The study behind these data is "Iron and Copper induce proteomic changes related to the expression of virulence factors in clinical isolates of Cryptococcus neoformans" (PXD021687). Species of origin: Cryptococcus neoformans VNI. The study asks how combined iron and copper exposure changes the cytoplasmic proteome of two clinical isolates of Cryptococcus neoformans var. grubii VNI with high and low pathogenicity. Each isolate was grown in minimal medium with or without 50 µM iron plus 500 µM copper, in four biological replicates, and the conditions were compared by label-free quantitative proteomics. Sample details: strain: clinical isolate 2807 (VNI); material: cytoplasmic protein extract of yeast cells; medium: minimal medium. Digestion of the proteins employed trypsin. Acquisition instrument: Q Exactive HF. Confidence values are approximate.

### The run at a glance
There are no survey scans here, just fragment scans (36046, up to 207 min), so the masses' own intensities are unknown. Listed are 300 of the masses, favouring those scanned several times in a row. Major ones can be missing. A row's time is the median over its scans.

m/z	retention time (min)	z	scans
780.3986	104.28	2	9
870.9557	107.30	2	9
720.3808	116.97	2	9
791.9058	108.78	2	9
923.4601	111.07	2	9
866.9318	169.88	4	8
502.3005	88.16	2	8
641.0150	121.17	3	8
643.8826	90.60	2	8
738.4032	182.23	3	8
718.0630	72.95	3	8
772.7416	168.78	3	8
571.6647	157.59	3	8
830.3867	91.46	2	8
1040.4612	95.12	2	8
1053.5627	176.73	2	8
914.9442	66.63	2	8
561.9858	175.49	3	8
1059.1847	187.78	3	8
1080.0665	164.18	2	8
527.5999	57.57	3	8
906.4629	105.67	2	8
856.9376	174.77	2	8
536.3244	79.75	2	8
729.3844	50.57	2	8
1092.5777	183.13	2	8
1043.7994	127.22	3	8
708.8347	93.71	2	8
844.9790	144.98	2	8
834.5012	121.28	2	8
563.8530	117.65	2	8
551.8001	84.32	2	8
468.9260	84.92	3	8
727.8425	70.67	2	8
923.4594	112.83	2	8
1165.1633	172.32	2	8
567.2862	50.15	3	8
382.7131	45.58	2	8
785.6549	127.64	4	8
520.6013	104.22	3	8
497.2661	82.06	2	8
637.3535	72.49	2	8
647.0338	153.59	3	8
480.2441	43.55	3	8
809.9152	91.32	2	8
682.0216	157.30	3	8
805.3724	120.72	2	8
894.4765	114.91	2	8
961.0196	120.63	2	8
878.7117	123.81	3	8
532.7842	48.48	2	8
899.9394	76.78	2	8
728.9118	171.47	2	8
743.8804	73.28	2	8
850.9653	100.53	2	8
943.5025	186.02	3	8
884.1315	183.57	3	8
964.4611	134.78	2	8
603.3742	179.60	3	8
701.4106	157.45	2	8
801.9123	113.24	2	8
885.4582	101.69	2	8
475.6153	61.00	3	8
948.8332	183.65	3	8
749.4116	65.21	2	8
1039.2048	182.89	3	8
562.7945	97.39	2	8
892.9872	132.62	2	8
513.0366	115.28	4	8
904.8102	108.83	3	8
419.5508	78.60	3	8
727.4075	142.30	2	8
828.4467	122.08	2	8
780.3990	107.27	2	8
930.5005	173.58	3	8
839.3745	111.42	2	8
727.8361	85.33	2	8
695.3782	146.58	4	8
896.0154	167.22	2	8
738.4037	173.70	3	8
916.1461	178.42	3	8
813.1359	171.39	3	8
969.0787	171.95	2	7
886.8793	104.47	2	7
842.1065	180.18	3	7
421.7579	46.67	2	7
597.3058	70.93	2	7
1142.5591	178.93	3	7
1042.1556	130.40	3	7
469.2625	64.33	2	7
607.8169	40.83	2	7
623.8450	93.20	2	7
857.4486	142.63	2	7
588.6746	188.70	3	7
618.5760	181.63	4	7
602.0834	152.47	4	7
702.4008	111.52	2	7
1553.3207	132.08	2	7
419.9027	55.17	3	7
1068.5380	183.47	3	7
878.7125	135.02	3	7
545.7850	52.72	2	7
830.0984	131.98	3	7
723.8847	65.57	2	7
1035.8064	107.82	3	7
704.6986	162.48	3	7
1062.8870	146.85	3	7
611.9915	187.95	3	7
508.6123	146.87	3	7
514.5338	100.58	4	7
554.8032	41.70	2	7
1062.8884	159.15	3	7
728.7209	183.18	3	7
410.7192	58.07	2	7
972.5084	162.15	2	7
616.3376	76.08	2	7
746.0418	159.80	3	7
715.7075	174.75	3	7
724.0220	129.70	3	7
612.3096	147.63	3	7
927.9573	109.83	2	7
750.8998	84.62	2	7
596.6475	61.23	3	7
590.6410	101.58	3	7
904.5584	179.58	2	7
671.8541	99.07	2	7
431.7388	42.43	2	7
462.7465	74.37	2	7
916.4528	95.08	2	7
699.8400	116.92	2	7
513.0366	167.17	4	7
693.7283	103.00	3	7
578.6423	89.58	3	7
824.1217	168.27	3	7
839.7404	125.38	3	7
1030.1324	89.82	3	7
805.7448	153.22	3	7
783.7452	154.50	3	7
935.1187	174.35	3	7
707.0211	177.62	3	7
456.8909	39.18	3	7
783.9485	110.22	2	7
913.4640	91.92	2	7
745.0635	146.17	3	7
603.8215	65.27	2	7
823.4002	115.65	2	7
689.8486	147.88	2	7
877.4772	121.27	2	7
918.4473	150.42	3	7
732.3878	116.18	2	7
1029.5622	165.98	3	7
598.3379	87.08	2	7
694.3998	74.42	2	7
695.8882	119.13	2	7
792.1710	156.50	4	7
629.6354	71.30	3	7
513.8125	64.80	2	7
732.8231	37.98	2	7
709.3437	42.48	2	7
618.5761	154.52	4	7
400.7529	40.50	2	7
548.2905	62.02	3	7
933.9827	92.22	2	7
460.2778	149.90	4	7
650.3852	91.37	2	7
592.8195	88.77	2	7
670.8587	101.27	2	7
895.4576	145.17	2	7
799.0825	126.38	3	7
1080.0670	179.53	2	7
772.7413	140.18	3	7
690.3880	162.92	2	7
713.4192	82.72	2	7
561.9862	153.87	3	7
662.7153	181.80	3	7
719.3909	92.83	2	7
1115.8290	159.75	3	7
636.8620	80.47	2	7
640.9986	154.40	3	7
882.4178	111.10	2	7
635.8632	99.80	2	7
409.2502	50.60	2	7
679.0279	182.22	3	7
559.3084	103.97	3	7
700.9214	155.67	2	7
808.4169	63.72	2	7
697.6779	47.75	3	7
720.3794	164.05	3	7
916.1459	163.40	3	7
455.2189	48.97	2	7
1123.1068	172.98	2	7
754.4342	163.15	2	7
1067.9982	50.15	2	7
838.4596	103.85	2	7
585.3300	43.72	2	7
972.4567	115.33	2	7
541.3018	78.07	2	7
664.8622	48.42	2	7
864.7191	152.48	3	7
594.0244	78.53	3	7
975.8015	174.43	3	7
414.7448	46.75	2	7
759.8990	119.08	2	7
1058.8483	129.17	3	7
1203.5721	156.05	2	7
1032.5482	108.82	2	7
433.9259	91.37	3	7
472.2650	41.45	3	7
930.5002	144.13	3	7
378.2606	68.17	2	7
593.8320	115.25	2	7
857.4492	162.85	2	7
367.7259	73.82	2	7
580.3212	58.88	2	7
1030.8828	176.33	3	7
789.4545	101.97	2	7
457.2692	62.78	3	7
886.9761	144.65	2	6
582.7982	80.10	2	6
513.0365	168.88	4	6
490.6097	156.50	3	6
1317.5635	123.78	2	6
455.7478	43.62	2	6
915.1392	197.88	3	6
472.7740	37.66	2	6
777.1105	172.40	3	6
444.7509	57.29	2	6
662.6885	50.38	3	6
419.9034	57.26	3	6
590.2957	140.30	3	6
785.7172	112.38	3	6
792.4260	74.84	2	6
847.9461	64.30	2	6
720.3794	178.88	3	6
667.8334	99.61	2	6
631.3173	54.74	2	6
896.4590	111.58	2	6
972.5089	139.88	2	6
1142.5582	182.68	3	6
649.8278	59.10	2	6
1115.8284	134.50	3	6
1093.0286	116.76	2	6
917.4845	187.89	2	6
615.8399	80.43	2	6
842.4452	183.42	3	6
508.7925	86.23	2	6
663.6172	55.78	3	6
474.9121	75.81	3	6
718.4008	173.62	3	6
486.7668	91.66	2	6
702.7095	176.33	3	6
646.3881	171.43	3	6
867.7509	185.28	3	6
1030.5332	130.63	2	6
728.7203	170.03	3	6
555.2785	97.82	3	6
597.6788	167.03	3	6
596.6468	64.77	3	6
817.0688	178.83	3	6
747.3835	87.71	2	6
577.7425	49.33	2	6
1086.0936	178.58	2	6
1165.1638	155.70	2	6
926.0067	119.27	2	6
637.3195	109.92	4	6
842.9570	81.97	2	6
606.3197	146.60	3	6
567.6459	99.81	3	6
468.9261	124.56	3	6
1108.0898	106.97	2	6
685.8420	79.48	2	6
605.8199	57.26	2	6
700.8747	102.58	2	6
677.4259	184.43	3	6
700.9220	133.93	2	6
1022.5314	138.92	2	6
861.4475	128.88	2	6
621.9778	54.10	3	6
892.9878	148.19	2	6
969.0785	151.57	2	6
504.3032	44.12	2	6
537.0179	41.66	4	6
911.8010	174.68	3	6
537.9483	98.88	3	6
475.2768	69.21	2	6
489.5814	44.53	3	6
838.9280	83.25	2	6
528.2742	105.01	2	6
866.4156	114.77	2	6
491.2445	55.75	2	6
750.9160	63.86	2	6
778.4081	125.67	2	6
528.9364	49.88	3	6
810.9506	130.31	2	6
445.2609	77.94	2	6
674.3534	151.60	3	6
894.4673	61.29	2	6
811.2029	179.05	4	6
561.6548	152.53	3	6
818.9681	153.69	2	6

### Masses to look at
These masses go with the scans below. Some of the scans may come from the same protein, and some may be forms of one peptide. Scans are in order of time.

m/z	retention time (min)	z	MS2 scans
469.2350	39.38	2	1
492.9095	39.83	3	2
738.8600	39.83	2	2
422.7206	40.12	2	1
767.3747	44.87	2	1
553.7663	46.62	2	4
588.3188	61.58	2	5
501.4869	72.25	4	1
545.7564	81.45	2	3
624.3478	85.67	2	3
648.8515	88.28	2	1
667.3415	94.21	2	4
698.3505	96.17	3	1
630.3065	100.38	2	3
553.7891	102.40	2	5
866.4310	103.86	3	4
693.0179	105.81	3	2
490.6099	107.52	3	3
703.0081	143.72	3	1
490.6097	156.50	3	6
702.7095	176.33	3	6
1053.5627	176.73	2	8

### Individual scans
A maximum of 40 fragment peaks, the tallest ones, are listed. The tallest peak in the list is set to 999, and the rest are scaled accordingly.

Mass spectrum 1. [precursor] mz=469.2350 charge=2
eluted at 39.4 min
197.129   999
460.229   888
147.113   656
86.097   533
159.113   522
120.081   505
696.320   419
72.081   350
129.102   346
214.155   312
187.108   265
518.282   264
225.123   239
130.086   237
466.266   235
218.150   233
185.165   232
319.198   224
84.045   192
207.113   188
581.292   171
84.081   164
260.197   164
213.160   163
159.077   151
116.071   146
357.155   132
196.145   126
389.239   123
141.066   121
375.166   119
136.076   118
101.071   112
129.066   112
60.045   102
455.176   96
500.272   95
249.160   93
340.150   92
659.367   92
Proposed peptides:
1. QIDDFTAK - 0.99
Source protein: Glucose-6-phosphate 1-dehydrogenase (CNAG_03245, J9VSV4)
Fragment matches:
| m/z | ion |
|---|---|
| 84.05 | immonium Q-17 |
| 84.08 | immonium K-17 |
| 86.10 | immonium L/I |
| 101.07 | a1 |
| 120.08 | immonium F |
| 129.10 | y1-18 |
| 130.09 | y1-17 |
| 147.11 | y1 |
| 214.16 | a2 |
| 218.15 | y2 |
| 225.12 | b2-17 |
| 319.20 | y3 |
| 340.15 | b3-17 |
| 455.18 | b4-17 |
| 460.23 | prec-18^2 |
| 466.27 | y4 |
| 581.29 | y5 |
| 696.32 | y6 |

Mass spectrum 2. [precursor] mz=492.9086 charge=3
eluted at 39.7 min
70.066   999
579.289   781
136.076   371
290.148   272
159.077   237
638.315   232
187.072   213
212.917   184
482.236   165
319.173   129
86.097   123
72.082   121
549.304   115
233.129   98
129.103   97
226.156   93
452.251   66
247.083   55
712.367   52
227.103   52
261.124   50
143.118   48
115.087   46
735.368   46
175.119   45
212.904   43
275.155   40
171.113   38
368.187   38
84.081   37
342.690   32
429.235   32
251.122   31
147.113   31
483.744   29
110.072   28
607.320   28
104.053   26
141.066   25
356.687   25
Proposed peptides:
1. DAPKPEPYPYGSR - 0.99
Source protein: Glucose-6-phosphate 1-dehydrogenase (CNAG_03245, J9VSV4)
Fragment matches:
| m/z | ion |
|---|---|
| 70.07 | immonium P |
| 84.08 | immonium K-17 |
| 136.08 | immonium Y |
| 159.08 | a2 |
| 175.12 | y1 |
| 187.07 | b2 |
| 226.16 | int. PK |
| 227.10 | int. PE |
| 233.13 | int. PY-28 |
| 261.12 | int. PY |
| 290.15 | y5^2 |
| 319.17 | y3 |
| 368.19 | b7^2 |
| 452.25 | int. PKPE |
| 482.24 | y4 |
| 549.30 | int. PKPEP |
| 579.29 | y5 |
| 638.32 | b6 |
| 712.37 | int. PKPEPY |
| 735.37 | b7 |

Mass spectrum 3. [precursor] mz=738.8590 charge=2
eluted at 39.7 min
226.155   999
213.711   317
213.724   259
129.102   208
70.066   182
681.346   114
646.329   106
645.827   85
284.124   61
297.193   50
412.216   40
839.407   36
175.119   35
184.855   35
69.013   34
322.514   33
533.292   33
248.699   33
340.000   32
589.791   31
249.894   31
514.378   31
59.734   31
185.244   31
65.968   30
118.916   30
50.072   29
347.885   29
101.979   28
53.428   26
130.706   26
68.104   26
Proposed peptides:
1. DAPKPEPYPYGSR - 0.99
Source protein: Glucose-6-phosphate 1-dehydrogenase (CNAG_03245, J9VSV4)
Fragment matches:
| m/z | ion |
|---|---|
| 70.07 | immonium P |
| 175.12 | y1 |
| 284.12 | b3 |
| 412.22 | b4 |
| 645.83 | y11^2 |
| 646.33 | y11^2 M+1 |
| 681.35 | y12^2 |
| 839.41 | y7 |

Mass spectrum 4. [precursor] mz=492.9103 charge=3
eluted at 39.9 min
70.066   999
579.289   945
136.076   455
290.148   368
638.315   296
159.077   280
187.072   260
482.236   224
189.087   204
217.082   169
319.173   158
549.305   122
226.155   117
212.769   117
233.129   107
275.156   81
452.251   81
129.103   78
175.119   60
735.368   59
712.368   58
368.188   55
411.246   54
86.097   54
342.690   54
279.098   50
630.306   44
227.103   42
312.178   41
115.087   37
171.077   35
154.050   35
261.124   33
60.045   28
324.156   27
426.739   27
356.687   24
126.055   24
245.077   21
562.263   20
Same precursor as scan 2 and at about the same time. Recurring here: that scan's b6, b7, b7^2, y1, y3, y4, y5 and y5^2.
Proposed peptides:
1. DAPKPEPYPYGSR - 0.99
Source protein: Glucose-6-phosphate 1-dehydrogenase (CNAG_03245, J9VSV4)
Fragment matches:
| m/z | ion |
|---|---|
| 60.05 | immonium S |
| 70.07 | immonium P |
| 136.08 | immonium Y |
| 159.08 | a2 |
| 175.12 | y1 |
| 187.07 | b2 |
| 226.16 | int. PK |
| 227.10 | int. PE |
| 233.13 | int. PY-28 |
| 261.12 | int. PY |
| 290.15 | y5^2 |
| 319.17 | y3 |
| 324.16 | int. PEP |
| 368.19 | b7^2 |
| 452.25 | int. PKPE |
| 482.24 | y4 |
| 549.31 | int. PKPEP |
| 562.26 | y5-17 |
| 579.29 | y5 |
| 638.32 | b6 |
| 712.37 | int. PKPEPY |
| 735.37 | b7 |

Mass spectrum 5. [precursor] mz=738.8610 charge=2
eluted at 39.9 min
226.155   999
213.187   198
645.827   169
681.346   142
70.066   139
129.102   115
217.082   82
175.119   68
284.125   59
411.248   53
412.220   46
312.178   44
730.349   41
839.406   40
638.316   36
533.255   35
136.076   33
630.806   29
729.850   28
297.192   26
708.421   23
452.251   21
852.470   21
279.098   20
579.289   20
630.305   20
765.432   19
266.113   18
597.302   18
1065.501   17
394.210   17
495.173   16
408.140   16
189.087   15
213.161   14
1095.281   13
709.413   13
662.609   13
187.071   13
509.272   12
Same neutral mass as scan 4, in a different charge state and at about the same time. Recurring here: that scan's b2, b6, y1 and y5.
Proposed peptides:
1. DAPKPEPYPYGSR - 0.99
Source protein: Glucose-6-phosphate 1-dehydrogenase (CNAG_03245, J9VSV4)
Fragment matches:
| m/z | ion |
|---|---|
| 70.07 | immonium P |
| 136.08 | immonium Y |
| 175.12 | y1 |
| 187.07 | b2 |
| 266.11 | b3-18 |
| 284.13 | b3 |
| 297.19 | int. APK |
| 394.21 | b4-18 |
| 412.22 | b4 |
| 452.25 | int. PKPE |
| 509.27 | b5 |
| 533.26 | y9^2 |
| 579.29 | y5 |
| 597.30 | y10^2 |
| 638.32 | b6 |
| 645.83 | y11^2 |
| 681.35 | y12^2 |
| 729.85 | prec-18^2 |
| 730.35 | prec-17^2 |
| 839.41 | y7 |
| 1065.50 | y9 |

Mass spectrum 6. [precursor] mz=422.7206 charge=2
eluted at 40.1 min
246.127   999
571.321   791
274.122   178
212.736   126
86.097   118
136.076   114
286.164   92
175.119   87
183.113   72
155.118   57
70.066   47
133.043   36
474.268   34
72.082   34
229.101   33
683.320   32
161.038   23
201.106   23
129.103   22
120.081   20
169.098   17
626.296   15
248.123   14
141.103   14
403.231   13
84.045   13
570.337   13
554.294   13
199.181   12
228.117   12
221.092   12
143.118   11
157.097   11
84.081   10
Proposed peptides:
1. C[+57.0215]IPAIDR - 0.99
Source protein: Glucose-6-phosphate 1-dehydrogenase (CNAG_03245, J9VSV4)
Fragment matches:
| m/z | ion |
|---|---|
| 70.07 | immonium P |
| 86.10 | immonium L/I |
| 133.04 | a1 |
| 141.10 | int. PA-28 |
| 169.10 | int. PA |
| 175.12 | y1 |
| 246.13 | a2 |
| 274.12 | b2 |
| 286.16 | y5^2 |
| 403.23 | y3 |
| 474.27 | y4 |
| 554.29 | y5-17 |
| 571.32 | y5 |

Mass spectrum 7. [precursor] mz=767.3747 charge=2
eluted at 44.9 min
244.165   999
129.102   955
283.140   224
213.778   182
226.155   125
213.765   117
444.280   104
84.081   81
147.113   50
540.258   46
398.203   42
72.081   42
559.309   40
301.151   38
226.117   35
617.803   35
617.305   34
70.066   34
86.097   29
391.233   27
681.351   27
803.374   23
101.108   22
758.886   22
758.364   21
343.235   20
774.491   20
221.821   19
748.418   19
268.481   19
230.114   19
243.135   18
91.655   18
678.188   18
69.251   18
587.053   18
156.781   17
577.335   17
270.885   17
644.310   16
Proposed peptides:
1. GDKPGYLEDDTVPK - 0.99
Source protein: Glucose-6-phosphate 1-dehydrogenase (CNAG_03245, J9VSV4)
Fragment matches:
| m/z | ion |
|---|---|
| 70.07 | immonium P |
| 72.08 | immonium V |
| 84.08 | immonium K-17 |
| 86.10 | immonium L/I |
| 101.11 | immonium K |
| 129.10 | y1-18 |
| 147.11 | y1 |
| 226.16 | y2-18 |
| 243.14 | int. LE |
| 244.17 | y2 |
| 283.14 | b3-18 |
| 301.15 | b3 |
| 343.24 | y3 |
| 398.20 | b4 |
| 444.28 | y4 |
| 559.31 | y5 |
| 617.31 | y11^2 |
| 617.80 | y11^2 M+1 |
| 681.35 | y12^2 |
| 758.36 | prec-18^2 |
| 803.37 | y7 |

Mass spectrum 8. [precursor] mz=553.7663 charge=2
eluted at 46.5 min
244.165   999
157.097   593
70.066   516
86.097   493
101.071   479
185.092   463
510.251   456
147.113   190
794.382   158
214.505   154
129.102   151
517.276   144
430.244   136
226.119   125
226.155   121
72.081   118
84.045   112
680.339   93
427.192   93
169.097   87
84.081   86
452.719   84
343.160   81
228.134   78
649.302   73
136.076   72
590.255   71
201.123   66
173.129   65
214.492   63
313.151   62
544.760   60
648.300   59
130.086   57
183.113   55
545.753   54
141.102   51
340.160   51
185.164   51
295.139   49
Proposed peptides:
1. SPQNYSWPK - 0.99
Source protein: Glucose-6-phosphate 1-dehydrogenase (CNAG_03245, J9VSV4)
Fragment matches:
| m/z | ion |
|---|---|
| 70.07 | immonium P |
| 84.05 | immonium Q-17 |
| 84.08 | immonium K-17 |
| 101.07 | immonium Q |
| 129.10 | y1-18 |
| 130.09 | y1-17 |
| 136.08 | immonium Y |
| 147.11 | y1 |
| 157.10 | a2 |
| 185.09 | b2 |
| 226.12 | int. PQ |
| 226.16 | y2-18 |
| 244.17 | y2 |
| 295.14 | b3-18 |
| 313.15 | b3 |
| 340.16 | int. PQN |
| 427.19 | b4 |
| 430.24 | y3 |
| 452.72 | y7-18^2 |
| 510.25 | y8^2 |
| 517.28 | y4 |
| 544.76 | prec-18^2 |
| 590.26 | b5 |
| 680.34 | y5 |
| 794.38 | y6 |

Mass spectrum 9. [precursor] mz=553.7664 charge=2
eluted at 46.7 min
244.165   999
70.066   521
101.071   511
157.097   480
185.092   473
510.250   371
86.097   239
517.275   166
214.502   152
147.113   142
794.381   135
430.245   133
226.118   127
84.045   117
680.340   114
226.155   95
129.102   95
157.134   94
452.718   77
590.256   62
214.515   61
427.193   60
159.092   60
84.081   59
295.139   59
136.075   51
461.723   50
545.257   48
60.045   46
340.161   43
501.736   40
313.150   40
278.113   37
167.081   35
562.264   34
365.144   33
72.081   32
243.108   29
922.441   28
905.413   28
The same precursor as scan 8 and at about the same time. Recurring here: that scan's b5, y1, y2, y3, y4, y5, y6 and y8^2.
Proposed peptides:
1. SPQNYSWPK - 0.99
Source protein: Glucose-6-phosphate 1-dehydrogenase (CNAG_03245, J9VSV4)
Fragment matches:
| m/z | ion |
|---|---|
| 60.05 | a1 |
| 70.07 | immonium P |
| 84.05 | immonium Q-17 |
| 84.08 | immonium K-17 |
| 101.07 | immonium Q |
| 129.10 | y1-18 |
| 136.08 | immonium Y |
| 147.11 | y1 |
| 157.10 | a2 |
| 159.09 | immonium W |
| 167.08 | b2-18 |
| 185.09 | b2 |
| 226.12 | int. PQ |
| 226.16 | y2-18 |
| 243.11 | int. QN |
| 244.17 | y2 |
| 278.11 | int. NY |
| 295.14 | b3-18 |
| 313.15 | b3 |
| 340.16 | int. PQN |
| 365.14 | int. NYS |
| 427.19 | b4 |
| 430.25 | y3 |
| 452.72 | y7-18^2 |
| 461.72 | y7^2 |
| 501.74 | y8-17^2 |
| 510.25 | y8^2 |
| 517.28 | y4 |
| 545.26 | prec-17^2 |
| 562.26 | a5 |
| 590.26 | b5 |
| 680.34 | y5 |
| 794.38 | y6 |
| 905.41 | y7-17 |
| 922.44 | y7 |

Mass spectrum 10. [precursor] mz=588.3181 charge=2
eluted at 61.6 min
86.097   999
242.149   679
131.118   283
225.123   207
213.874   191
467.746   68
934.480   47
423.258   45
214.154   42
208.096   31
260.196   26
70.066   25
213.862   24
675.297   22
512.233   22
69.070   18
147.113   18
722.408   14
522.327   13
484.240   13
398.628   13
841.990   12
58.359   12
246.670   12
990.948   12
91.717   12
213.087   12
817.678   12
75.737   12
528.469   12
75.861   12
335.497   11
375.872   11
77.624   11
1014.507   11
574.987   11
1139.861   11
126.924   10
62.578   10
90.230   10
Proposed peptides:
1. IQPDEAVYLK - 0.99
Source protein: Glucose-6-phosphate 1-dehydrogenase (CNAG_03245, J9VSV4)
Fragment matches:
| m/z | ion |
|---|---|
| 70.07 | immonium P |
| 86.10 | immonium L/I |
| 147.11 | y1 |
| 213.09 | int. PD |
| 214.15 | a2 |
| 225.12 | b2-17 |
| 242.15 | b2 |
| 260.20 | y2 |
| 423.26 | y3 |
| 467.75 | y8^2 |
| 512.23 | int. PDEAV |
| 522.33 | y4 |
| 675.30 | int. PDEAVY |
| 722.41 | y6 |
| 934.48 | y8 |

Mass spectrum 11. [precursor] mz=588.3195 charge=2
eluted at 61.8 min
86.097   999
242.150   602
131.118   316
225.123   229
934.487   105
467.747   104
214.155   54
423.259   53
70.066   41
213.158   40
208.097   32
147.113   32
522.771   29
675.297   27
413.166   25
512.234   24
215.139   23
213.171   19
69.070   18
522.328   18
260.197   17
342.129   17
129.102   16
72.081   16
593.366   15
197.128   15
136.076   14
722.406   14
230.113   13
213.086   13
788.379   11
The same precursor as scan 10 and at about the same time. The peaks in common include that scan's b2, y1, y2, y3, y4, y6, y8 and y8^2.
Proposed peptides:
1. IQPDEAVYLK - 0.99
Source protein: Glucose-6-phosphate 1-dehydrogenase (CNAG_03245, J9VSV4)
Fragment matches:
| m/z | ion |
|---|---|
| 70.07 | immonium P |
| 72.08 | immonium V |
| 86.10 | immonium L/I |
| 129.10 | y1-18 |
| 136.08 | immonium Y |
| 147.11 | y1 |
| 213.09 | int. PD |
| 214.16 | a2 |
| 225.12 | b2-17 |
| 242.15 | b2 |
| 260.20 | y2 |
| 342.13 | int. PDE |
| 413.17 | int. PDEA |
| 423.26 | y3 |
| 467.75 | y8^2 |
| 512.23 | int. PDEAV |
| 522.33 | y4 |
| 522.77 | y9-18^2 |
| 593.37 | y5 |
| 675.30 | int. PDEAVY |
| 722.41 | y6 |
| 934.49 | y8 |

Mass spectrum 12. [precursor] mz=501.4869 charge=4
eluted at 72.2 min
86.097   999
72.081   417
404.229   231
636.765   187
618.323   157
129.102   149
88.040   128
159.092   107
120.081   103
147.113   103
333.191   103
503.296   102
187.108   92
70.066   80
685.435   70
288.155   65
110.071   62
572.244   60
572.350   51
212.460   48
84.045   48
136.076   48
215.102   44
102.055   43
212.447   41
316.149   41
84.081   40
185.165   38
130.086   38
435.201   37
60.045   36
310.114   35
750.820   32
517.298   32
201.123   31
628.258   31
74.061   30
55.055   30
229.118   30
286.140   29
Proposed peptides:
1. GDHSNFVRDDELDVAWK - 0.99
Source protein: Glucose-6-phosphate 1-dehydrogenase (CNAG_03245, J9VSV4)
Fragment matches:
| m/z | ion |
|---|---|
| 60.05 | immonium S |
| 72.08 | immonium V |
| 74.06 | y1^2 |
| 84.05 | immonium E-18 |
| 84.08 | immonium K-17 |
| 86.10 | immonium L/I |
| 88.04 | immonium D |
| 102.06 | immonium E |
| 110.07 | immonium H |
| 120.08 | immonium F |
| 129.10 | y1-18 |
| 130.09 | y1-17 |
| 147.11 | y1 |
| 159.09 | immonium W |
| 187.11 | int. DV-28 |
| 201.12 | int. LD-28 |
| 215.10 | int. DV |
| 229.12 | int. LD |
| 286.14 | int. DVA |
| 310.11 | b3 |
| 333.19 | y2 |
| 404.23 | y3 |
| 503.30 | y4 |
| 572.24 | b10^2 |
| 618.32 | y5 |
| 636.77 | b11^2 |
| 750.82 | b13^2 |

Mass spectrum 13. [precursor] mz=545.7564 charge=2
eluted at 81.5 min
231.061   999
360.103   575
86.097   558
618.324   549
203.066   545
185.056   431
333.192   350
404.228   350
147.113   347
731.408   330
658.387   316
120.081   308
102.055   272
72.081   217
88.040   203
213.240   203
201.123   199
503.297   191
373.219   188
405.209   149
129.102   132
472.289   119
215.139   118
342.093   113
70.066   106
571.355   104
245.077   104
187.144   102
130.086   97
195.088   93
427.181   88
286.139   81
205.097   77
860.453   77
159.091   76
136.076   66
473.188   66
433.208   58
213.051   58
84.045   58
Relative to scan 12, this peptide measures about 912.42 Da lighter. Recurring here: that scan's y1, y2, y3, y4 and y5.
Proposed peptides:
1. DDELDVAWK - 0.99
Source protein: Glucose-6-phosphate 1-dehydrogenase (CNAG_03245, J9VSV4)
Fragment matches:
| m/z | ion |
|---|---|
| 72.08 | immonium V |
| 84.05 | immonium E-18 |
| 86.10 | immonium L/I |
| 88.04 | a1 |
| 102.06 | immonium E |
| 129.10 | y1-18 |
| 130.09 | y1-17 |
| 147.11 | y1 |
| 159.09 | immonium W |
| 203.07 | a2 |
| 213.05 | b2-18 |
| 231.06 | b2 |
| 245.08 | int. DE |
| 286.14 | int. DVA |
| 333.19 | y2 |
| 342.09 | b3-18 |
| 360.10 | b3 |
| 404.23 | y3 |
| 473.19 | b4 |
| 503.30 | y4 |
| 618.32 | y5 |
| 731.41 | y6 |
| 860.45 | y7 |

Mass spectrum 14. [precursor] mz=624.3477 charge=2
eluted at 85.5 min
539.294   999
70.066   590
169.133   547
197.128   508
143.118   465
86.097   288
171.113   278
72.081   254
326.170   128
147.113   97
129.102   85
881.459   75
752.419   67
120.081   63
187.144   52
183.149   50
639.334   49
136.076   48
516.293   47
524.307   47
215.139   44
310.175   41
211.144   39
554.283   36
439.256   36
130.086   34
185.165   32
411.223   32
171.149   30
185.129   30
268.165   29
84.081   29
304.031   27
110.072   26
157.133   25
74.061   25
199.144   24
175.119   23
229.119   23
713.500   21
Proposed peptides:
1. AVPVELDLTYK - 0.99
Source protein: Glucose-6-phosphate 1-dehydrogenase (CNAG_03245, J9VSV4)
Fragment matches:
| m/z | ion |
|---|---|
| 70.07 | immonium P |
| 72.08 | immonium V |
| 74.06 | immonium T |
| 84.08 | immonium K-17 |
| 86.10 | immonium L/I |
| 129.10 | y1-18 |
| 130.09 | y1-17 |
| 136.08 | immonium Y |
| 143.12 | a2 |
| 147.11 | y1 |
| 169.13 | int. VP-28 |
| 171.11 | b2 |
| 187.14 | int. LT-28 |
| 197.13 | int. VP |
| 215.14 | int. LT |
| 229.12 | int. VE |
| 268.17 | b3 |
| 310.18 | y2 |
| 326.17 | int. PVE |
| 411.22 | y3 |
| 439.26 | int. PVEL |
| 524.31 | y4 |
| 539.29 | y9^2 |
| 554.28 | int. PVELD |
| 639.33 | y5 |
| 752.42 | y6 |
| 881.46 | y7 |

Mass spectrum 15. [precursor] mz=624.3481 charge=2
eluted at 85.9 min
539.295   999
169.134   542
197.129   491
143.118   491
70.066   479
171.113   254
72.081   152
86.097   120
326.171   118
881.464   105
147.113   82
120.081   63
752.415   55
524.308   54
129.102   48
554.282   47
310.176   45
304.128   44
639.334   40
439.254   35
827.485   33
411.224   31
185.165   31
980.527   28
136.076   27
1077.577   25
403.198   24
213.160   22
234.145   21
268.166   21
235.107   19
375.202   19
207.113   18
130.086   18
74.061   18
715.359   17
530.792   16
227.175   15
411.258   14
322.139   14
The same precursor as scan 14 and at about the same time. The peaks in common include scan 14's y1, y2, y3, y4, y5, y6, y7 and y9^2.
Proposed peptides:
1. AVPVELDLTYK - 0.99
Source protein: Glucose-6-phosphate 1-dehydrogenase (CNAG_03245, J9VSV4)
Fragment matches:
| m/z | ion |
|---|---|
| 70.07 | immonium P |
| 72.08 | immonium V |
| 74.06 | immonium T |
| 86.10 | immonium L/I |
| 129.10 | y1-18 |
| 130.09 | y1-17 |
| 136.08 | immonium Y |
| 143.12 | a2 |
| 147.11 | y1 |
| 169.13 | int. VP-28 |
| 171.11 | b2 |
| 197.13 | int. VP |
| 268.17 | b3 |
| 310.18 | y2 |
| 326.17 | int. PVE |
| 411.22 | y3 |
| 439.25 | int. PVEL |
| 524.31 | y4 |
| 539.30 | y9^2 |
| 554.28 | int. PVELD |
| 639.33 | y5 |
| 752.42 | y6 |
| 881.46 | y7 |
| 980.53 | y8 |
| 1077.58 | y9 |

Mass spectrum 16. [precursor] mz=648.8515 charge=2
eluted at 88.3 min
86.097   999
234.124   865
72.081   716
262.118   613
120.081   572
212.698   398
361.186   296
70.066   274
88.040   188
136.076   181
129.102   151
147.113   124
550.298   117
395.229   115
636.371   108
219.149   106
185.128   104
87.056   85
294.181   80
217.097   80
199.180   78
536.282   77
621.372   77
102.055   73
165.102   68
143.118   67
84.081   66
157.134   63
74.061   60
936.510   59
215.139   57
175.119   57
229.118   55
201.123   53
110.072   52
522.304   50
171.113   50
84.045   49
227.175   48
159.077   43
Proposed peptides:
1. NFVSNVQITFK - 0.99
Source protein: Glucose-6-phosphate 1-dehydrogenase (CNAG_03245, J9VSV4)
Fragment matches:
| m/z | ion |
|---|---|
| 72.08 | immonium V |
| 74.06 | immonium T |
| 84.05 | immonium Q-17 |
| 84.08 | immonium K-17 |
| 86.10 | immonium L/I |
| 87.06 | a1 |
| 120.08 | immonium F |
| 129.10 | y1-18 |
| 147.11 | y1 |
| 215.14 | int. IT |
| 234.12 | a2 |
| 262.12 | b2 |
| 294.18 | y2 |
| 361.19 | b3 |
| 395.23 | y3 |
| 636.37 | y5 |
| 936.51 | y8 |

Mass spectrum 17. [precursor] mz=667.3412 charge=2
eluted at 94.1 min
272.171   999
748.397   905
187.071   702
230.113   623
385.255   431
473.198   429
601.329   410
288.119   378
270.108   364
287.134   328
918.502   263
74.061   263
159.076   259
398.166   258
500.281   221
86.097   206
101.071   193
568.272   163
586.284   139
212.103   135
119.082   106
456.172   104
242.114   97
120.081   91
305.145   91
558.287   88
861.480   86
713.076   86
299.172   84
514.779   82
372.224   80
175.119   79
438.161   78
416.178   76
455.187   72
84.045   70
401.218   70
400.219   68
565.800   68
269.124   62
Proposed peptides:
1. DATQGIFTDIPR - 0.99
Source protein: Glucose-6-phosphate 1-dehydrogenase (CNAG_03245, J9VSV4)
Fragment matches:
| m/z | ion |
|---|---|
| 74.06 | immonium T |
| 84.05 | immonium Q-17 |
| 86.10 | immonium L/I |
| 101.07 | immonium Q |
| 120.08 | immonium F |
| 159.08 | a2 |
| 175.12 | y1 |
| 187.07 | b2 |
| 212.10 | int. TQ-18 |
| 230.11 | int. TQ |
| 269.12 | int. TQG-18 |
| 270.11 | b3-18 |
| 272.17 | y2 |
| 287.13 | int. TQG |
| 288.12 | b3 |
| 299.17 | int. QGI |
| 385.26 | y3 |
| 398.17 | b4-18 |
| 400.22 | int. TQGI |
| 416.18 | b4 |
| 455.19 | b5-18 |
| 456.17 | b5-17 |
| 473.20 | b5 |
| 500.28 | y4 |
| 514.78 | y9-18^2 |
| 558.29 | a6 |
| 565.80 | y10-17^2 |
| 568.27 | b6-18 |
| 586.28 | b6 |
| 601.33 | y5 |
| 748.40 | y6 |
| 861.48 | y7 |
| 918.50 | y8 |

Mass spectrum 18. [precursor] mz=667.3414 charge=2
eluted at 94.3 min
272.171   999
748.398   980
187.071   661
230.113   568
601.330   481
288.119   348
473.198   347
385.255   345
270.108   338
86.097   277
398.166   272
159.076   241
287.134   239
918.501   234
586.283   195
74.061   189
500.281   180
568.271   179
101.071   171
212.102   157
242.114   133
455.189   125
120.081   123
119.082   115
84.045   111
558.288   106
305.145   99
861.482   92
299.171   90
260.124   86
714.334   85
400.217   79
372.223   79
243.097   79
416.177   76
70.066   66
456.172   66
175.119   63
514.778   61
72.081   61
The same precursor as scan 17 and at about the same time. Recurring here: scan 17's y1, y2, y3, y4, y5, y6, y7 and y8.
Proposed peptides:
1. DATQGIFTDIPR - 0.99
Source protein: Glucose-6-phosphate 1-dehydrogenase (CNAG_03245, J9VSV4)
Fragment matches:
| m/z | ion |
|---|---|
| 70.07 | immonium P |
| 74.06 | immonium T |
| 84.05 | immonium Q-17 |
| 86.10 | immonium L/I |
| 101.07 | immonium Q |
| 120.08 | immonium F |
| 159.08 | a2 |
| 175.12 | y1 |
| 187.07 | b2 |
| 212.10 | int. TQ-18 |
| 230.11 | int. TQ |
| 260.12 | a3 |
| 270.11 | b3-18 |
| 272.17 | y2 |
| 287.13 | int. TQG |
| 288.12 | b3 |
| 299.17 | int. QGI |
| 385.26 | y3 |
| 398.17 | b4-18 |
| 400.22 | int. TQGI |
| 416.18 | b4 |
| 455.19 | b5-18 |
| 456.17 | b5-17 |
| 473.20 | b5 |
| 500.28 | y4 |
| 514.78 | y9-18^2 |
| 558.29 | a6 |
| 568.27 | b6-18 |
| 586.28 | b6 |
| 601.33 | y5 |
| 748.40 | y6 |
| 861.48 | y7 |
| 918.50 | y8 |

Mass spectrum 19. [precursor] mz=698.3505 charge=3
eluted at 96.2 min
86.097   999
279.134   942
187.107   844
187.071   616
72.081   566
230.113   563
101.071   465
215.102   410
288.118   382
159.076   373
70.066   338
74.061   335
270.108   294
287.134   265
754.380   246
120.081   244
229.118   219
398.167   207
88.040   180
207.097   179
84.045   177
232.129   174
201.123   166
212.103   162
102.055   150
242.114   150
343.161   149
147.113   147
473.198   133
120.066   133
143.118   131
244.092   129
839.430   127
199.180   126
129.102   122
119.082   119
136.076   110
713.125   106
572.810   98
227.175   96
Compared with scan 18, the neutral mass is about 759.36 Da heavier. Recurring here: scan 18's b2, b3 and b5.
Proposed peptides:
1. DATQGIFTDIPRDELVM[+15.9949]R - 0.90
Source protein: Glucose-6-phosphate 1-dehydrogenase (CNAG_03245, J9VSV4)
Fragment matches:
| m/z | ion |
|---|---|
| 70.07 | immonium P |
| 72.08 | immonium V |
| 74.06 | immonium T |
| 84.05 | immonium E-18 |
| 86.10 | immonium L/I |
| 88.04 | a1 |
| 101.07 | immonium Q |
| 102.06 | immonium E |
| 120.08 | immonium F |
| 159.08 | a2 |
| 187.07 | b2 |
| 201.12 | int. DI-28 |
| 212.10 | int. TQ-18 |
| 229.12 | int. DI |
| 230.11 | int. TQ |
| 270.11 | b3-18 |
| 287.13 | int. TQG |
| 288.12 | b3 |
| 398.17 | b4-18 |
| 473.20 | b5 |
| 572.81 | y9^2 |
| 754.38 | y12^2 |
| 839.43 | y14^2 |

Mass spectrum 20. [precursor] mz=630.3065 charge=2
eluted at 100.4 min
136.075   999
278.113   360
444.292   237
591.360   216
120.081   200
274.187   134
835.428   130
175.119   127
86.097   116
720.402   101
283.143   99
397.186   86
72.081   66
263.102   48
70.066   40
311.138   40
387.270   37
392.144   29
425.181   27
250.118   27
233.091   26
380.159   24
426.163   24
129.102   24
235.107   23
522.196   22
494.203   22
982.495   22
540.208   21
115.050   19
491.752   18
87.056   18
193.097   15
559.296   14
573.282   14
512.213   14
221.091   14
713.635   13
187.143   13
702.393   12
Proposed peptides:
1. GGYFDEFGIVR - 0.99
Source protein: Glucose-6-phosphate 1-dehydrogenase (CNAG_03245, J9VSV4)
Fragment matches:
| m/z | ion |
|---|---|
| 72.08 | immonium V |
| 86.10 | immonium L/I |
| 87.06 | a2 |
| 115.05 | b2 |
| 120.08 | immonium F |
| 136.08 | immonium Y |
| 175.12 | y1 |
| 193.10 | int. GY-28 |
| 221.09 | int. GY |
| 235.11 | int. FD-28 |
| 250.12 | a3 |
| 263.10 | int. FD |
| 274.19 | y2 |
| 278.11 | b3 |
| 283.14 | int. YF-28 |
| 311.14 | int. YF |
| 387.27 | y3 |
| 392.14 | int. FDE |
| 397.19 | a4 |
| 425.18 | b4 |
| 426.16 | int. YFD |
| 444.29 | y4 |
| 491.75 | y8^2 |
| 512.21 | a5 |
| 522.20 | b5-18 |
| 540.21 | b5 |
| 573.28 | y9^2 |
| 591.36 | y5 |
| 702.39 | y6-18 |
| 720.40 | y6 |
| 835.43 | y7 |
| 982.50 | y8 |

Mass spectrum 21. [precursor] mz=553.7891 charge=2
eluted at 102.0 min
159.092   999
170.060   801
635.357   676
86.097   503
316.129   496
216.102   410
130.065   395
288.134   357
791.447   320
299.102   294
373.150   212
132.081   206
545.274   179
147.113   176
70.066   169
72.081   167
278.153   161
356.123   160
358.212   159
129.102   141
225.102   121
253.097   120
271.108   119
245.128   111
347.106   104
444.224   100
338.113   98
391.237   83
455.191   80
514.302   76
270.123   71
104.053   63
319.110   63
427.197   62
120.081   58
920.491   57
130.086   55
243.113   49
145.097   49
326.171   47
Proposed peptides:
1. WEGVPFIMK - 0.99
Source protein: Glucose-6-phosphate 1-dehydrogenase (CNAG_03245, J9VSV4)
Fragment matches:
| m/z | ion |
|---|---|
| 70.07 | immonium P |
| 72.08 | immonium V |
| 86.10 | immonium L/I |
| 104.05 | immonium M |
| 120.08 | immonium F |
| 129.10 | y1-18 |
| 130.09 | y1-17 |
| 147.11 | y1 |
| 159.09 | immonium W |
| 245.13 | int. PF |
| 278.15 | y2 |
| 288.13 | a2 |
| 316.13 | b2 |
| 358.21 | int. PFI |
| 373.15 | b3 |
| 391.24 | y3 |
| 545.27 | prec-17^2 |
| 635.36 | y5 |
| 791.45 | y7 |
| 920.49 | y8 |

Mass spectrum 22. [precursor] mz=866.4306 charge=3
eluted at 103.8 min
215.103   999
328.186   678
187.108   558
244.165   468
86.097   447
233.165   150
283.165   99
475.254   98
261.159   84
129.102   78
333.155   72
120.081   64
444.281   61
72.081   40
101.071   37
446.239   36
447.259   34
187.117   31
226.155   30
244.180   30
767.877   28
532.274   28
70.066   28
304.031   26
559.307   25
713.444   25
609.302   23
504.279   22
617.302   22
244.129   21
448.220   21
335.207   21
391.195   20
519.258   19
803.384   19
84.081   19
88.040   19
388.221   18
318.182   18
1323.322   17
Against scan 7, the neutral mass is about 1063.54 Da heavier. Recurring here: scan 7's y2, y4, y5, y7 and y11^2.
Proposed peptides:
1. DVLFGQYVAAGDKPGYLEDDTVPK - 0.90
Source protein: Glucose-6-phosphate 1-dehydrogenase (CNAG_03245, J9VSV4)
Fragment matches:
| m/z | ion |
|---|---|
| 70.07 | immonium P |
| 72.08 | immonium V |
| 84.08 | immonium K-17 |
| 86.10 | immonium L/I |
| 88.04 | a1 |
| 101.07 | immonium Q |
| 120.08 | immonium F |
| 129.10 | y1-18 |
| 187.11 | a2 |
| 215.10 | b2 |
| 226.16 | y2-18 |
| 233.17 | int. LF-28 |
| 244.13 | int. DK |
| 244.17 | y2 |
| 261.16 | int. LF |
| 318.18 | int. LFG |
| 328.19 | b3 |
| 333.16 | int. FGQ |
| 391.20 | int. QYV |
| 444.28 | y4 |
| 446.24 | int. LFGQ |
| 447.26 | a4 |
| 448.22 | int. GQYV |
| 475.25 | b4 |
| 504.28 | a5 |
| 532.27 | b5 |
| 559.31 | y5 |
| 617.30 | y11^2 |
| 803.38 | y7 |

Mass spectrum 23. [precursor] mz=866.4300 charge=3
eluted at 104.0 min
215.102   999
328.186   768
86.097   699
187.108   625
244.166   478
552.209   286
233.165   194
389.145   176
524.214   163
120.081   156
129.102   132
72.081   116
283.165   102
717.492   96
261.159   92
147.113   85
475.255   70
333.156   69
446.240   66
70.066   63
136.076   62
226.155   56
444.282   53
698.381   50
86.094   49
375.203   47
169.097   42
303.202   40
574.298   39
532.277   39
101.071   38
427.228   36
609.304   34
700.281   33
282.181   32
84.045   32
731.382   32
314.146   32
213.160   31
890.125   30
The same precursor as scan 22 and at about the same time. Shared peaks include that scan's b2, b3, b4, b5, y2 and y4.
Proposed peptides:
1. DVLFGQYVAAGDKPGYLEDDTVPK - 0.90
Source protein: Glucose-6-phosphate 1-dehydrogenase (CNAG_03245, J9VSV4)
Fragment matches:
| m/z | ion |
|---|---|
| 70.07 | immonium P |
| 72.08 | immonium V |
| 84.05 | immonium E-18 |
| 86.10 | immonium L/I |
| 101.07 | immonium Q |
| 120.08 | immonium F |
| 129.10 | y1-18 |
| 136.08 | immonium Y |
| 147.11 | y1 |
| 187.11 | a2 |
| 213.16 | int. VL |
| 215.10 | b2 |
| 226.16 | y2-18 |
| 233.17 | int. LF-28 |
| 244.17 | y2 |
| 261.16 | int. LF |
| 328.19 | b3 |
| 333.16 | int. FGQ |
| 444.28 | y4 |
| 446.24 | int. LFGQ |
| 475.26 | b4 |
| 532.28 | b5 |

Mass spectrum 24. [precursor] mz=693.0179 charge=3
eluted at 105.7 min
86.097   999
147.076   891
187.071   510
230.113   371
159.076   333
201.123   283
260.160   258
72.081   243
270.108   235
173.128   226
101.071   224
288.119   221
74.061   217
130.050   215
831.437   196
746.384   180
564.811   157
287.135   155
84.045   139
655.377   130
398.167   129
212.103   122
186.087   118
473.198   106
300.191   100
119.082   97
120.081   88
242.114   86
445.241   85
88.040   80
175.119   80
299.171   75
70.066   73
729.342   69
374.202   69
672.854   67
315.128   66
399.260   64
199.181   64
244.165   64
Relative to scan 19, this peptide measures about 16.00 Da lighter. Shared peaks include scan 19's b2, b3 and b5. Shifted by that mass, divided by the ion's charge: scan 19's y9^2 to 564.81, y12^2 to 746.38, y14^2 to 831.44.
Proposed peptides:
1. DATQGIFTDIPRDELVMR - 0.90
Source protein: Glucose-6-phosphate 1-dehydrogenase (CNAG_03245, J9VSV4)
Fragment matches:
| m/z | ion |
|---|---|
| 70.07 | immonium P |
| 72.08 | immonium V |
| 74.06 | immonium T |
| 84.05 | immonium E-18 |
| 86.10 | immonium L/I |
| 88.04 | a1 |
| 101.07 | immonium Q |
| 120.08 | immonium F |
| 159.08 | a2 |
| 175.12 | y1 |
| 186.09 | int. QG |
| 187.07 | b2 |
| 212.10 | int. TQ-18 |
| 230.11 | int. TQ |
| 270.11 | b3-18 |
| 287.14 | int. TQG |
| 288.12 | b3 |
| 299.17 | int. QGI |
| 398.17 | b4-18 |
| 473.20 | b5 |
| 564.81 | y9^2 |
| 672.85 | y11^2 |
| 746.38 | y12^2 |
| 831.44 | y14^2 |

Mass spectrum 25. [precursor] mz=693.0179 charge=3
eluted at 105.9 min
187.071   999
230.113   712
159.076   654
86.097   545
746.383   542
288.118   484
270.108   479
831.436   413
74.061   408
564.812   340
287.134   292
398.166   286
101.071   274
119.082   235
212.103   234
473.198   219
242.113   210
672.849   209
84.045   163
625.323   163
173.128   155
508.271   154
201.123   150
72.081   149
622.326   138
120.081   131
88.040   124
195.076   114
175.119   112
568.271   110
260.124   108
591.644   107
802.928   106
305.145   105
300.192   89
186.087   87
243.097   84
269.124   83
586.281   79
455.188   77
The same precursor as scan 24 and at about the same time. Shared peaks include scan 24's b2, b3, b5, y1, y9^2, y11^2, y12^2 and y14^2.
Proposed peptides:
1. DATQGIFTDIPRDELVMR - 0.99
Source protein: Glucose-6-phosphate 1-dehydrogenase (CNAG_03245, J9VSV4)
Fragment matches:
| m/z | ion |
|---|---|
| 72.08 | immonium V |
| 74.06 | immonium T |
| 84.05 | immonium E-18 |
| 86.10 | immonium L/I |
| 88.04 | a1 |
| 101.07 | immonium Q |
| 120.08 | immonium F |
| 159.08 | a2 |
| 175.12 | y1 |
| 186.09 | int. QG |
| 187.07 | b2 |
| 212.10 | int. TQ-18 |
| 230.11 | int. TQ |
| 260.12 | a3 |
| 269.12 | int. TQG-18 |
| 270.11 | b3-18 |
| 287.13 | int. TQG |
| 288.12 | b3 |
| 398.17 | b4-18 |
| 455.19 | b5-18 |
| 473.20 | b5 |
| 508.27 | y8^2 |
| 564.81 | y9^2 |
| 568.27 | b6-18 |
| 586.28 | b6 |
| 622.33 | y10^2 |
| 672.85 | y11^2 |
| 746.38 | y12^2 |
| 802.93 | y13^2 |
| 831.44 | y14^2 |

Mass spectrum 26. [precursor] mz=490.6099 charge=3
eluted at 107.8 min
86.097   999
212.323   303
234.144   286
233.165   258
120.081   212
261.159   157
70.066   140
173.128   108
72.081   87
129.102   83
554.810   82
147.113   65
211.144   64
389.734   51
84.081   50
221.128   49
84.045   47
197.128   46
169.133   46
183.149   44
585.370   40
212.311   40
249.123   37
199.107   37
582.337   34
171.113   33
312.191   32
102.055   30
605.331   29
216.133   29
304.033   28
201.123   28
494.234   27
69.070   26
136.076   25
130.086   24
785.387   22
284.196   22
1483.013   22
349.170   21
Proposed peptides:
1. IFTPILHWIDSK - 0.99
Source protein: Glucose-6-phosphate 1-dehydrogenase (CNAG_03245, J9VSV4)
Fragment matches:
| m/z | ion |
|---|---|
| 70.07 | immonium P |
| 84.08 | immonium K-17 |
| 86.10 | immonium L/I |
| 120.08 | immonium F |
| 129.10 | y1-18 |
| 130.09 | y1-17 |
| 147.11 | y1 |
| 171.11 | int. TP-28 |
| 183.15 | int. PI-28 |
| 199.11 | int. TP |
| 211.14 | int. PI |
| 216.13 | y2-18 |
| 221.13 | int. FT-28 |
| 233.17 | a2 |
| 234.14 | y2 |
| 249.12 | int. FT |
| 261.16 | b2 |
| 312.19 | int. TPI |
| 349.17 | y3 |
| 554.81 | y9^2 |
| 605.33 | y10^2 |
| 785.39 | y6 |

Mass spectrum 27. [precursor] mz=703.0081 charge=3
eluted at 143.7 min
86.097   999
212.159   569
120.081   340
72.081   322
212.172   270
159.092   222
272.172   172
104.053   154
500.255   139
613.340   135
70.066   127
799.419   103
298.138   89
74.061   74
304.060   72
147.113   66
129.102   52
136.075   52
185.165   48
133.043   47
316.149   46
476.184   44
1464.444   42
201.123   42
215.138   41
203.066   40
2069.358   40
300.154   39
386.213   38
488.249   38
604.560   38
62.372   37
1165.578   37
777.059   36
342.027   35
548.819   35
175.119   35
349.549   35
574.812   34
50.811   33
Proposed peptides:
1. DSIC[+57.0215]PTFAAMTLWINNPR - 0.99
Source protein: Glucose-6-phosphate 1-dehydrogenase (CNAG_03245, J9VSV4)
Fragment matches:
| m/z | ion |
|---|---|
| 70.07 | immonium P |
| 74.06 | immonium T |
| 86.10 | immonium L/I |
| 104.05 | immonium M |
| 120.08 | immonium F |
| 133.04 | immonium C(cam) |
| 159.09 | immonium W |
| 175.12 | y1 |
| 201.12 | int. SI |
| 203.07 | b2 |
| 215.14 | int. TL |
| 272.17 | y2 |
| 298.14 | b3-18 |
| 316.15 | b3 |
| 386.21 | y3 |
| 476.18 | b4 |
| 488.25 | int. PTFAA |
| 500.26 | y4 |
| 613.34 | y5 |
| 799.42 | y6 |

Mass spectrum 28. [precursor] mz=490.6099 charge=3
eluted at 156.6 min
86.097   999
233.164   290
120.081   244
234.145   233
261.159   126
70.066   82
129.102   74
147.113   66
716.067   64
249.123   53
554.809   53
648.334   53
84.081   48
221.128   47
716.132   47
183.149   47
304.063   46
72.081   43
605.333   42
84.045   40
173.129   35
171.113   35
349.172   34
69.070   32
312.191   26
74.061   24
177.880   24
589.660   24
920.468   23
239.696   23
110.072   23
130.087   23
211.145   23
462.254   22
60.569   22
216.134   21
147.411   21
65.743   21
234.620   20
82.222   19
The same precursor as scan 26, but 49 min later. Recurring here: scan 26's b2, y1, y2, y3, y9^2 and y10^2.
Proposed peptides:
1. IFTPILHWIDSK - 0.99
Source protein: Glucose-6-phosphate 1-dehydrogenase (CNAG_03245, J9VSV4)
Fragment matches:
| m/z | ion |
|---|---|
| 70.07 | immonium P |
| 74.06 | y1^2 |
| 84.08 | immonium K-17 |
| 86.10 | immonium L/I |
| 110.07 | immonium H |
| 120.08 | immonium F |
| 129.10 | y1-18 |
| 130.09 | y1-17 |
| 147.11 | y1 |
| 183.15 | int. PI-28 |
| 211.15 | int. PI |
| 216.13 | y2-18 |
| 221.13 | int. FT-28 |
| 233.16 | a2 |
| 234.15 | y2 |
| 249.12 | int. FT |
| 261.16 | b2 |
| 312.19 | int. TPI |
| 349.17 | y3 |
| 462.25 | y4 |
| 554.81 | y9^2 |
| 605.33 | y10^2 |
| 648.33 | y5 |

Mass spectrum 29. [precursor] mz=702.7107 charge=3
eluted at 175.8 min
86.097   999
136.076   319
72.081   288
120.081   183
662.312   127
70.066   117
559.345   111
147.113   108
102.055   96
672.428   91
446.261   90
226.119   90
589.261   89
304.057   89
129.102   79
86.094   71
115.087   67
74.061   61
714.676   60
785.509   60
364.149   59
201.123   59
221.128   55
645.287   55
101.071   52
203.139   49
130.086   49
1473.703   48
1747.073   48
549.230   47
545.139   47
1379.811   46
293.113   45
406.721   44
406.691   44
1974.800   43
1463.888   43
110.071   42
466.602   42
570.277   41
Proposed peptides:
1. FTDANIPQAYEALILDALK - 0.90
Source protein: Glucose-6-phosphate 1-dehydrogenase (CNAG_03245, J9VSV4)
Fragment matches:
| m/z | ion |
|---|---|
| 70.07 | immonium P |
| 74.06 | y1^2 |
| 86.10 | immonium L/I |
| 101.07 | immonium Q |
| 102.06 | immonium E |
| 120.08 | immonium F |
| 129.10 | y1-18 |
| 130.09 | y1-17 |
| 136.08 | immonium Y |
| 147.11 | y1 |
| 221.13 | a2 |
| 226.12 | int. PQ |
| 293.11 | int. YE |
| 364.15 | b3 |
| 446.26 | y4 |
| 549.23 | b5 |
| 559.35 | y5 |
| 589.26 | int. PQAYE |
| 645.29 | b6-17 |
| 662.31 | b6 |
| 672.43 | y6 |
| 785.51 | y7 |

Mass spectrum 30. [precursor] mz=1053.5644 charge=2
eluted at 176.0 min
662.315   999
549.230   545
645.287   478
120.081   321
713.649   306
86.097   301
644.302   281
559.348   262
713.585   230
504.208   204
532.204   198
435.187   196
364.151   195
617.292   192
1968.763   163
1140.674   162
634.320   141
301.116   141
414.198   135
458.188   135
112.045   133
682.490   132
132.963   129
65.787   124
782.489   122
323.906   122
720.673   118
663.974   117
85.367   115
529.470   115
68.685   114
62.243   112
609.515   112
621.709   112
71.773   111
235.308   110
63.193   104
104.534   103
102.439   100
The same neutral mass as scan 29, in a different charge state and at about the same time. Recurring here: that scan's b3, b5, b6 and y5.
Proposed peptides:
1. FTDANIPQAYEALILDALK - 0.90
Source protein: Glucose-6-phosphate 1-dehydrogenase (CNAG_03245, J9VSV4)
Fragment matches:
| m/z | ion |
|---|---|
| 86.10 | immonium L/I |
| 120.08 | immonium F |
| 301.12 | int. DAN |
| 364.15 | b3 |
| 414.20 | int. DANI |
| 435.19 | b4 |
| 532.20 | b5-17 |
| 549.23 | b5 |
| 559.35 | y5 |
| 634.32 | a6 |
| 644.30 | b6-18 |
| 645.29 | b6-17 |
| 662.32 | b6 |

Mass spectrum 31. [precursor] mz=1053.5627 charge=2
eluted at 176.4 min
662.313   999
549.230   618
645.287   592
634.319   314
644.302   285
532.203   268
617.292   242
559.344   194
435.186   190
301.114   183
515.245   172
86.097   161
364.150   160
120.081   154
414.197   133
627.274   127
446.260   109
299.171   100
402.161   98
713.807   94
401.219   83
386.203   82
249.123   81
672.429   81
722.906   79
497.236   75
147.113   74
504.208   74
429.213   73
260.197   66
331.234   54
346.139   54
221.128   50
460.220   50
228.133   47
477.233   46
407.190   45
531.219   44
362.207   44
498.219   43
The same neutral mass as scan 29, at another charge. Recurring here: that scan's b3, b5, b6, y1, y4, y5 and y6.
Proposed peptides:
1. FTDANIPQAYEALILDALK - 0.99
Source protein: Glucose-6-phosphate 1-dehydrogenase (CNAG_03245, J9VSV4)
Fragment matches:
| m/z | ion |
|---|---|
| 86.10 | immonium L/I |
| 120.08 | immonium F |
| 147.11 | y1 |
| 221.13 | a2 |
| 228.13 | int. NI |
| 249.12 | b2 |
| 260.20 | y2 |
| 299.17 | int. ANI |
| 301.11 | int. DAN |
| 331.23 | y3 |
| 346.14 | b3-18 |
| 364.15 | b3 |
| 402.16 | int. TDAN |
| 407.19 | a4 |
| 414.20 | int. DANI |
| 435.19 | b4 |
| 446.26 | y4 |
| 460.22 | int. PQAY |
| 477.23 | int. YEAL |
| 531.22 | b5-18 |
| 532.20 | b5-17 |
| 549.23 | b5 |
| 559.34 | y5 |
| 634.32 | a6 |
| 644.30 | b6-18 |
| 645.29 | b6-17 |
| 662.31 | b6 |
| 672.43 | y6 |
| 722.91 | y13^2 |

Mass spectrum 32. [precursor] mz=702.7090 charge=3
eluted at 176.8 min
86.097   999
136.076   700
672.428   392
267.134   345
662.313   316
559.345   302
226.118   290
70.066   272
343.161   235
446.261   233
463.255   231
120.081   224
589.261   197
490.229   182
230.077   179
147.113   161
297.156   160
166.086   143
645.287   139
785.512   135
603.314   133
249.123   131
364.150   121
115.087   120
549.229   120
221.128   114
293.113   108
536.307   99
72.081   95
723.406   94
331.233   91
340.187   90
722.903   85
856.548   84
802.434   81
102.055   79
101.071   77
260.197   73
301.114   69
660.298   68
The same precursor as scan 29. Recurring here: scan 29's b3, b5, b6, y1, y4, y5, y6 and y7.
Proposed peptides:
1. FTDANIPQAYEALILDALK - 0.99
Source protein: Glucose-6-phosphate 1-dehydrogenase (CNAG_03245, J9VSV4)
Fragment matches:
| m/z | ion |
|---|---|
| 70.07 | immonium P |
| 86.10 | immonium L/I |
| 101.07 | immonium Q |
| 102.06 | immonium E |
| 120.08 | immonium F |
| 136.08 | immonium Y |
| 147.11 | y1 |
| 221.13 | a2 |
| 226.12 | int. PQ |
| 249.12 | b2 |
| 260.20 | y2 |
| 293.11 | int. YE |
| 297.16 | int. PQA |
| 301.11 | int. DAN |
| 331.23 | y3 |
| 364.15 | b3 |
| 446.26 | y4 |
| 549.23 | b5 |
| 559.35 | y5 |
| 589.26 | int. PQAYE |
| 645.29 | b6-17 |
| 660.30 | int. PQAYEA |
| 662.31 | b6 |
| 672.43 | y6 |
| 722.90 | y13^2 |
| 723.41 | y13^2 M+1 |
| 785.51 | y7 |
| 856.55 | y8 |

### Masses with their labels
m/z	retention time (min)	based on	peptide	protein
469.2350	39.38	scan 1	QIDDFTAK	Glucose-6-phosphate 1-dehydrogenase (J9VSV4)
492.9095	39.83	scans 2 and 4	DAPKPEPYPYGSR	Glucose-6-phosphate 1-dehydrogenase (J9VSV4)
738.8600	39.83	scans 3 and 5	DAPKPEPYPYGSR	Glucose-6-phosphate 1-dehydrogenase (J9VSV4)
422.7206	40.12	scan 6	C[+57.0215]IPAIDR	Glucose-6-phosphate 1-dehydrogenase (J9VSV4)
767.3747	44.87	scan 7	GDKPGYLEDDTVPK	Glucose-6-phosphate 1-dehydrogenase (J9VSV4)
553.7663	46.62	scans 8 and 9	SPQNYSWPK	Glucose-6-phosphate 1-dehydrogenase (J9VSV4)
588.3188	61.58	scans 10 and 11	IQPDEAVYLK	Glucose-6-phosphate 1-dehydrogenase (J9VSV4)
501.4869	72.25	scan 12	GDHSNFVRDDELDVAWK	Glucose-6-phosphate 1-dehydrogenase (J9VSV4)
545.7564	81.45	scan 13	DDELDVAWK	Glucose-6-phosphate 1-dehydrogenase (J9VSV4)
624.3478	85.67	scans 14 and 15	AVPVELDLTYK	Glucose-6-phosphate 1-dehydrogenase (J9VSV4)
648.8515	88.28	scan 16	NFVSNVQITFK	Glucose-6-phosphate 1-dehydrogenase (J9VSV4)
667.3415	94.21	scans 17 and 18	DATQGIFTDIPR	Glucose-6-phosphate 1-dehydrogenase (J9VSV4)
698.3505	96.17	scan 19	DATQGIFTDIPRDELVM[+15.9949]R	Glucose-6-phosphate 1-dehydrogenase (J9VSV4)
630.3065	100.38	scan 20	GGYFDEFGIVR	Glucose-6-phosphate 1-dehydrogenase (J9VSV4)
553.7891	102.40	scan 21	WEGVPFIMK	Glucose-6-phosphate 1-dehydrogenase (J9VSV4)
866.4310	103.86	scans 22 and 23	DVLFGQYVAAGDKPGYLEDDTVPK	Glucose-6-phosphate 1-dehydrogenase (J9VSV4)
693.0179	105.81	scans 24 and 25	DATQGIFTDIPRDELVMR	Glucose-6-phosphate 1-dehydrogenase (J9VSV4)
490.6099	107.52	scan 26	IFTPILHWIDSK	Glucose-6-phosphate 1-dehydrogenase (J9VSV4)
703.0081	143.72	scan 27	DSIC[+57.0215]PTFAAMTLWINNPR	Glucose-6-phosphate 1-dehydrogenase (J9VSV4)
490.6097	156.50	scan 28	IFTPILHWIDSK	Glucose-6-phosphate 1-dehydrogenase (J9VSV4)
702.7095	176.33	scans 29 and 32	FTDANIPQAYEALILDALK	Glucose-6-phosphate 1-dehydrogenase (J9VSV4)
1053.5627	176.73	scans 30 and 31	FTDANIPQAYEALILDALK	Glucose-6-phosphate 1-dehydrogenase (J9VSV4)

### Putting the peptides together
- Scans 1, 2, 3, 4, 5, 6, 7, 8, 9, 10, 11, 12, 13, 14, 15, 16, 17, 18, 19, 20, 21, 22, 23, 24, 25, 26, 27, 28, 29, 30, 31 and 32: 18 peptides of Glucose-6-phosphate 1-dehydrogenase (CNAG_03245, J9VSV4). These scans cover residues 220-230, 239-249, 286-292, 294-344, 362-389, 401-411, 414-474, 478-485 and 491-499 of its 504 residues.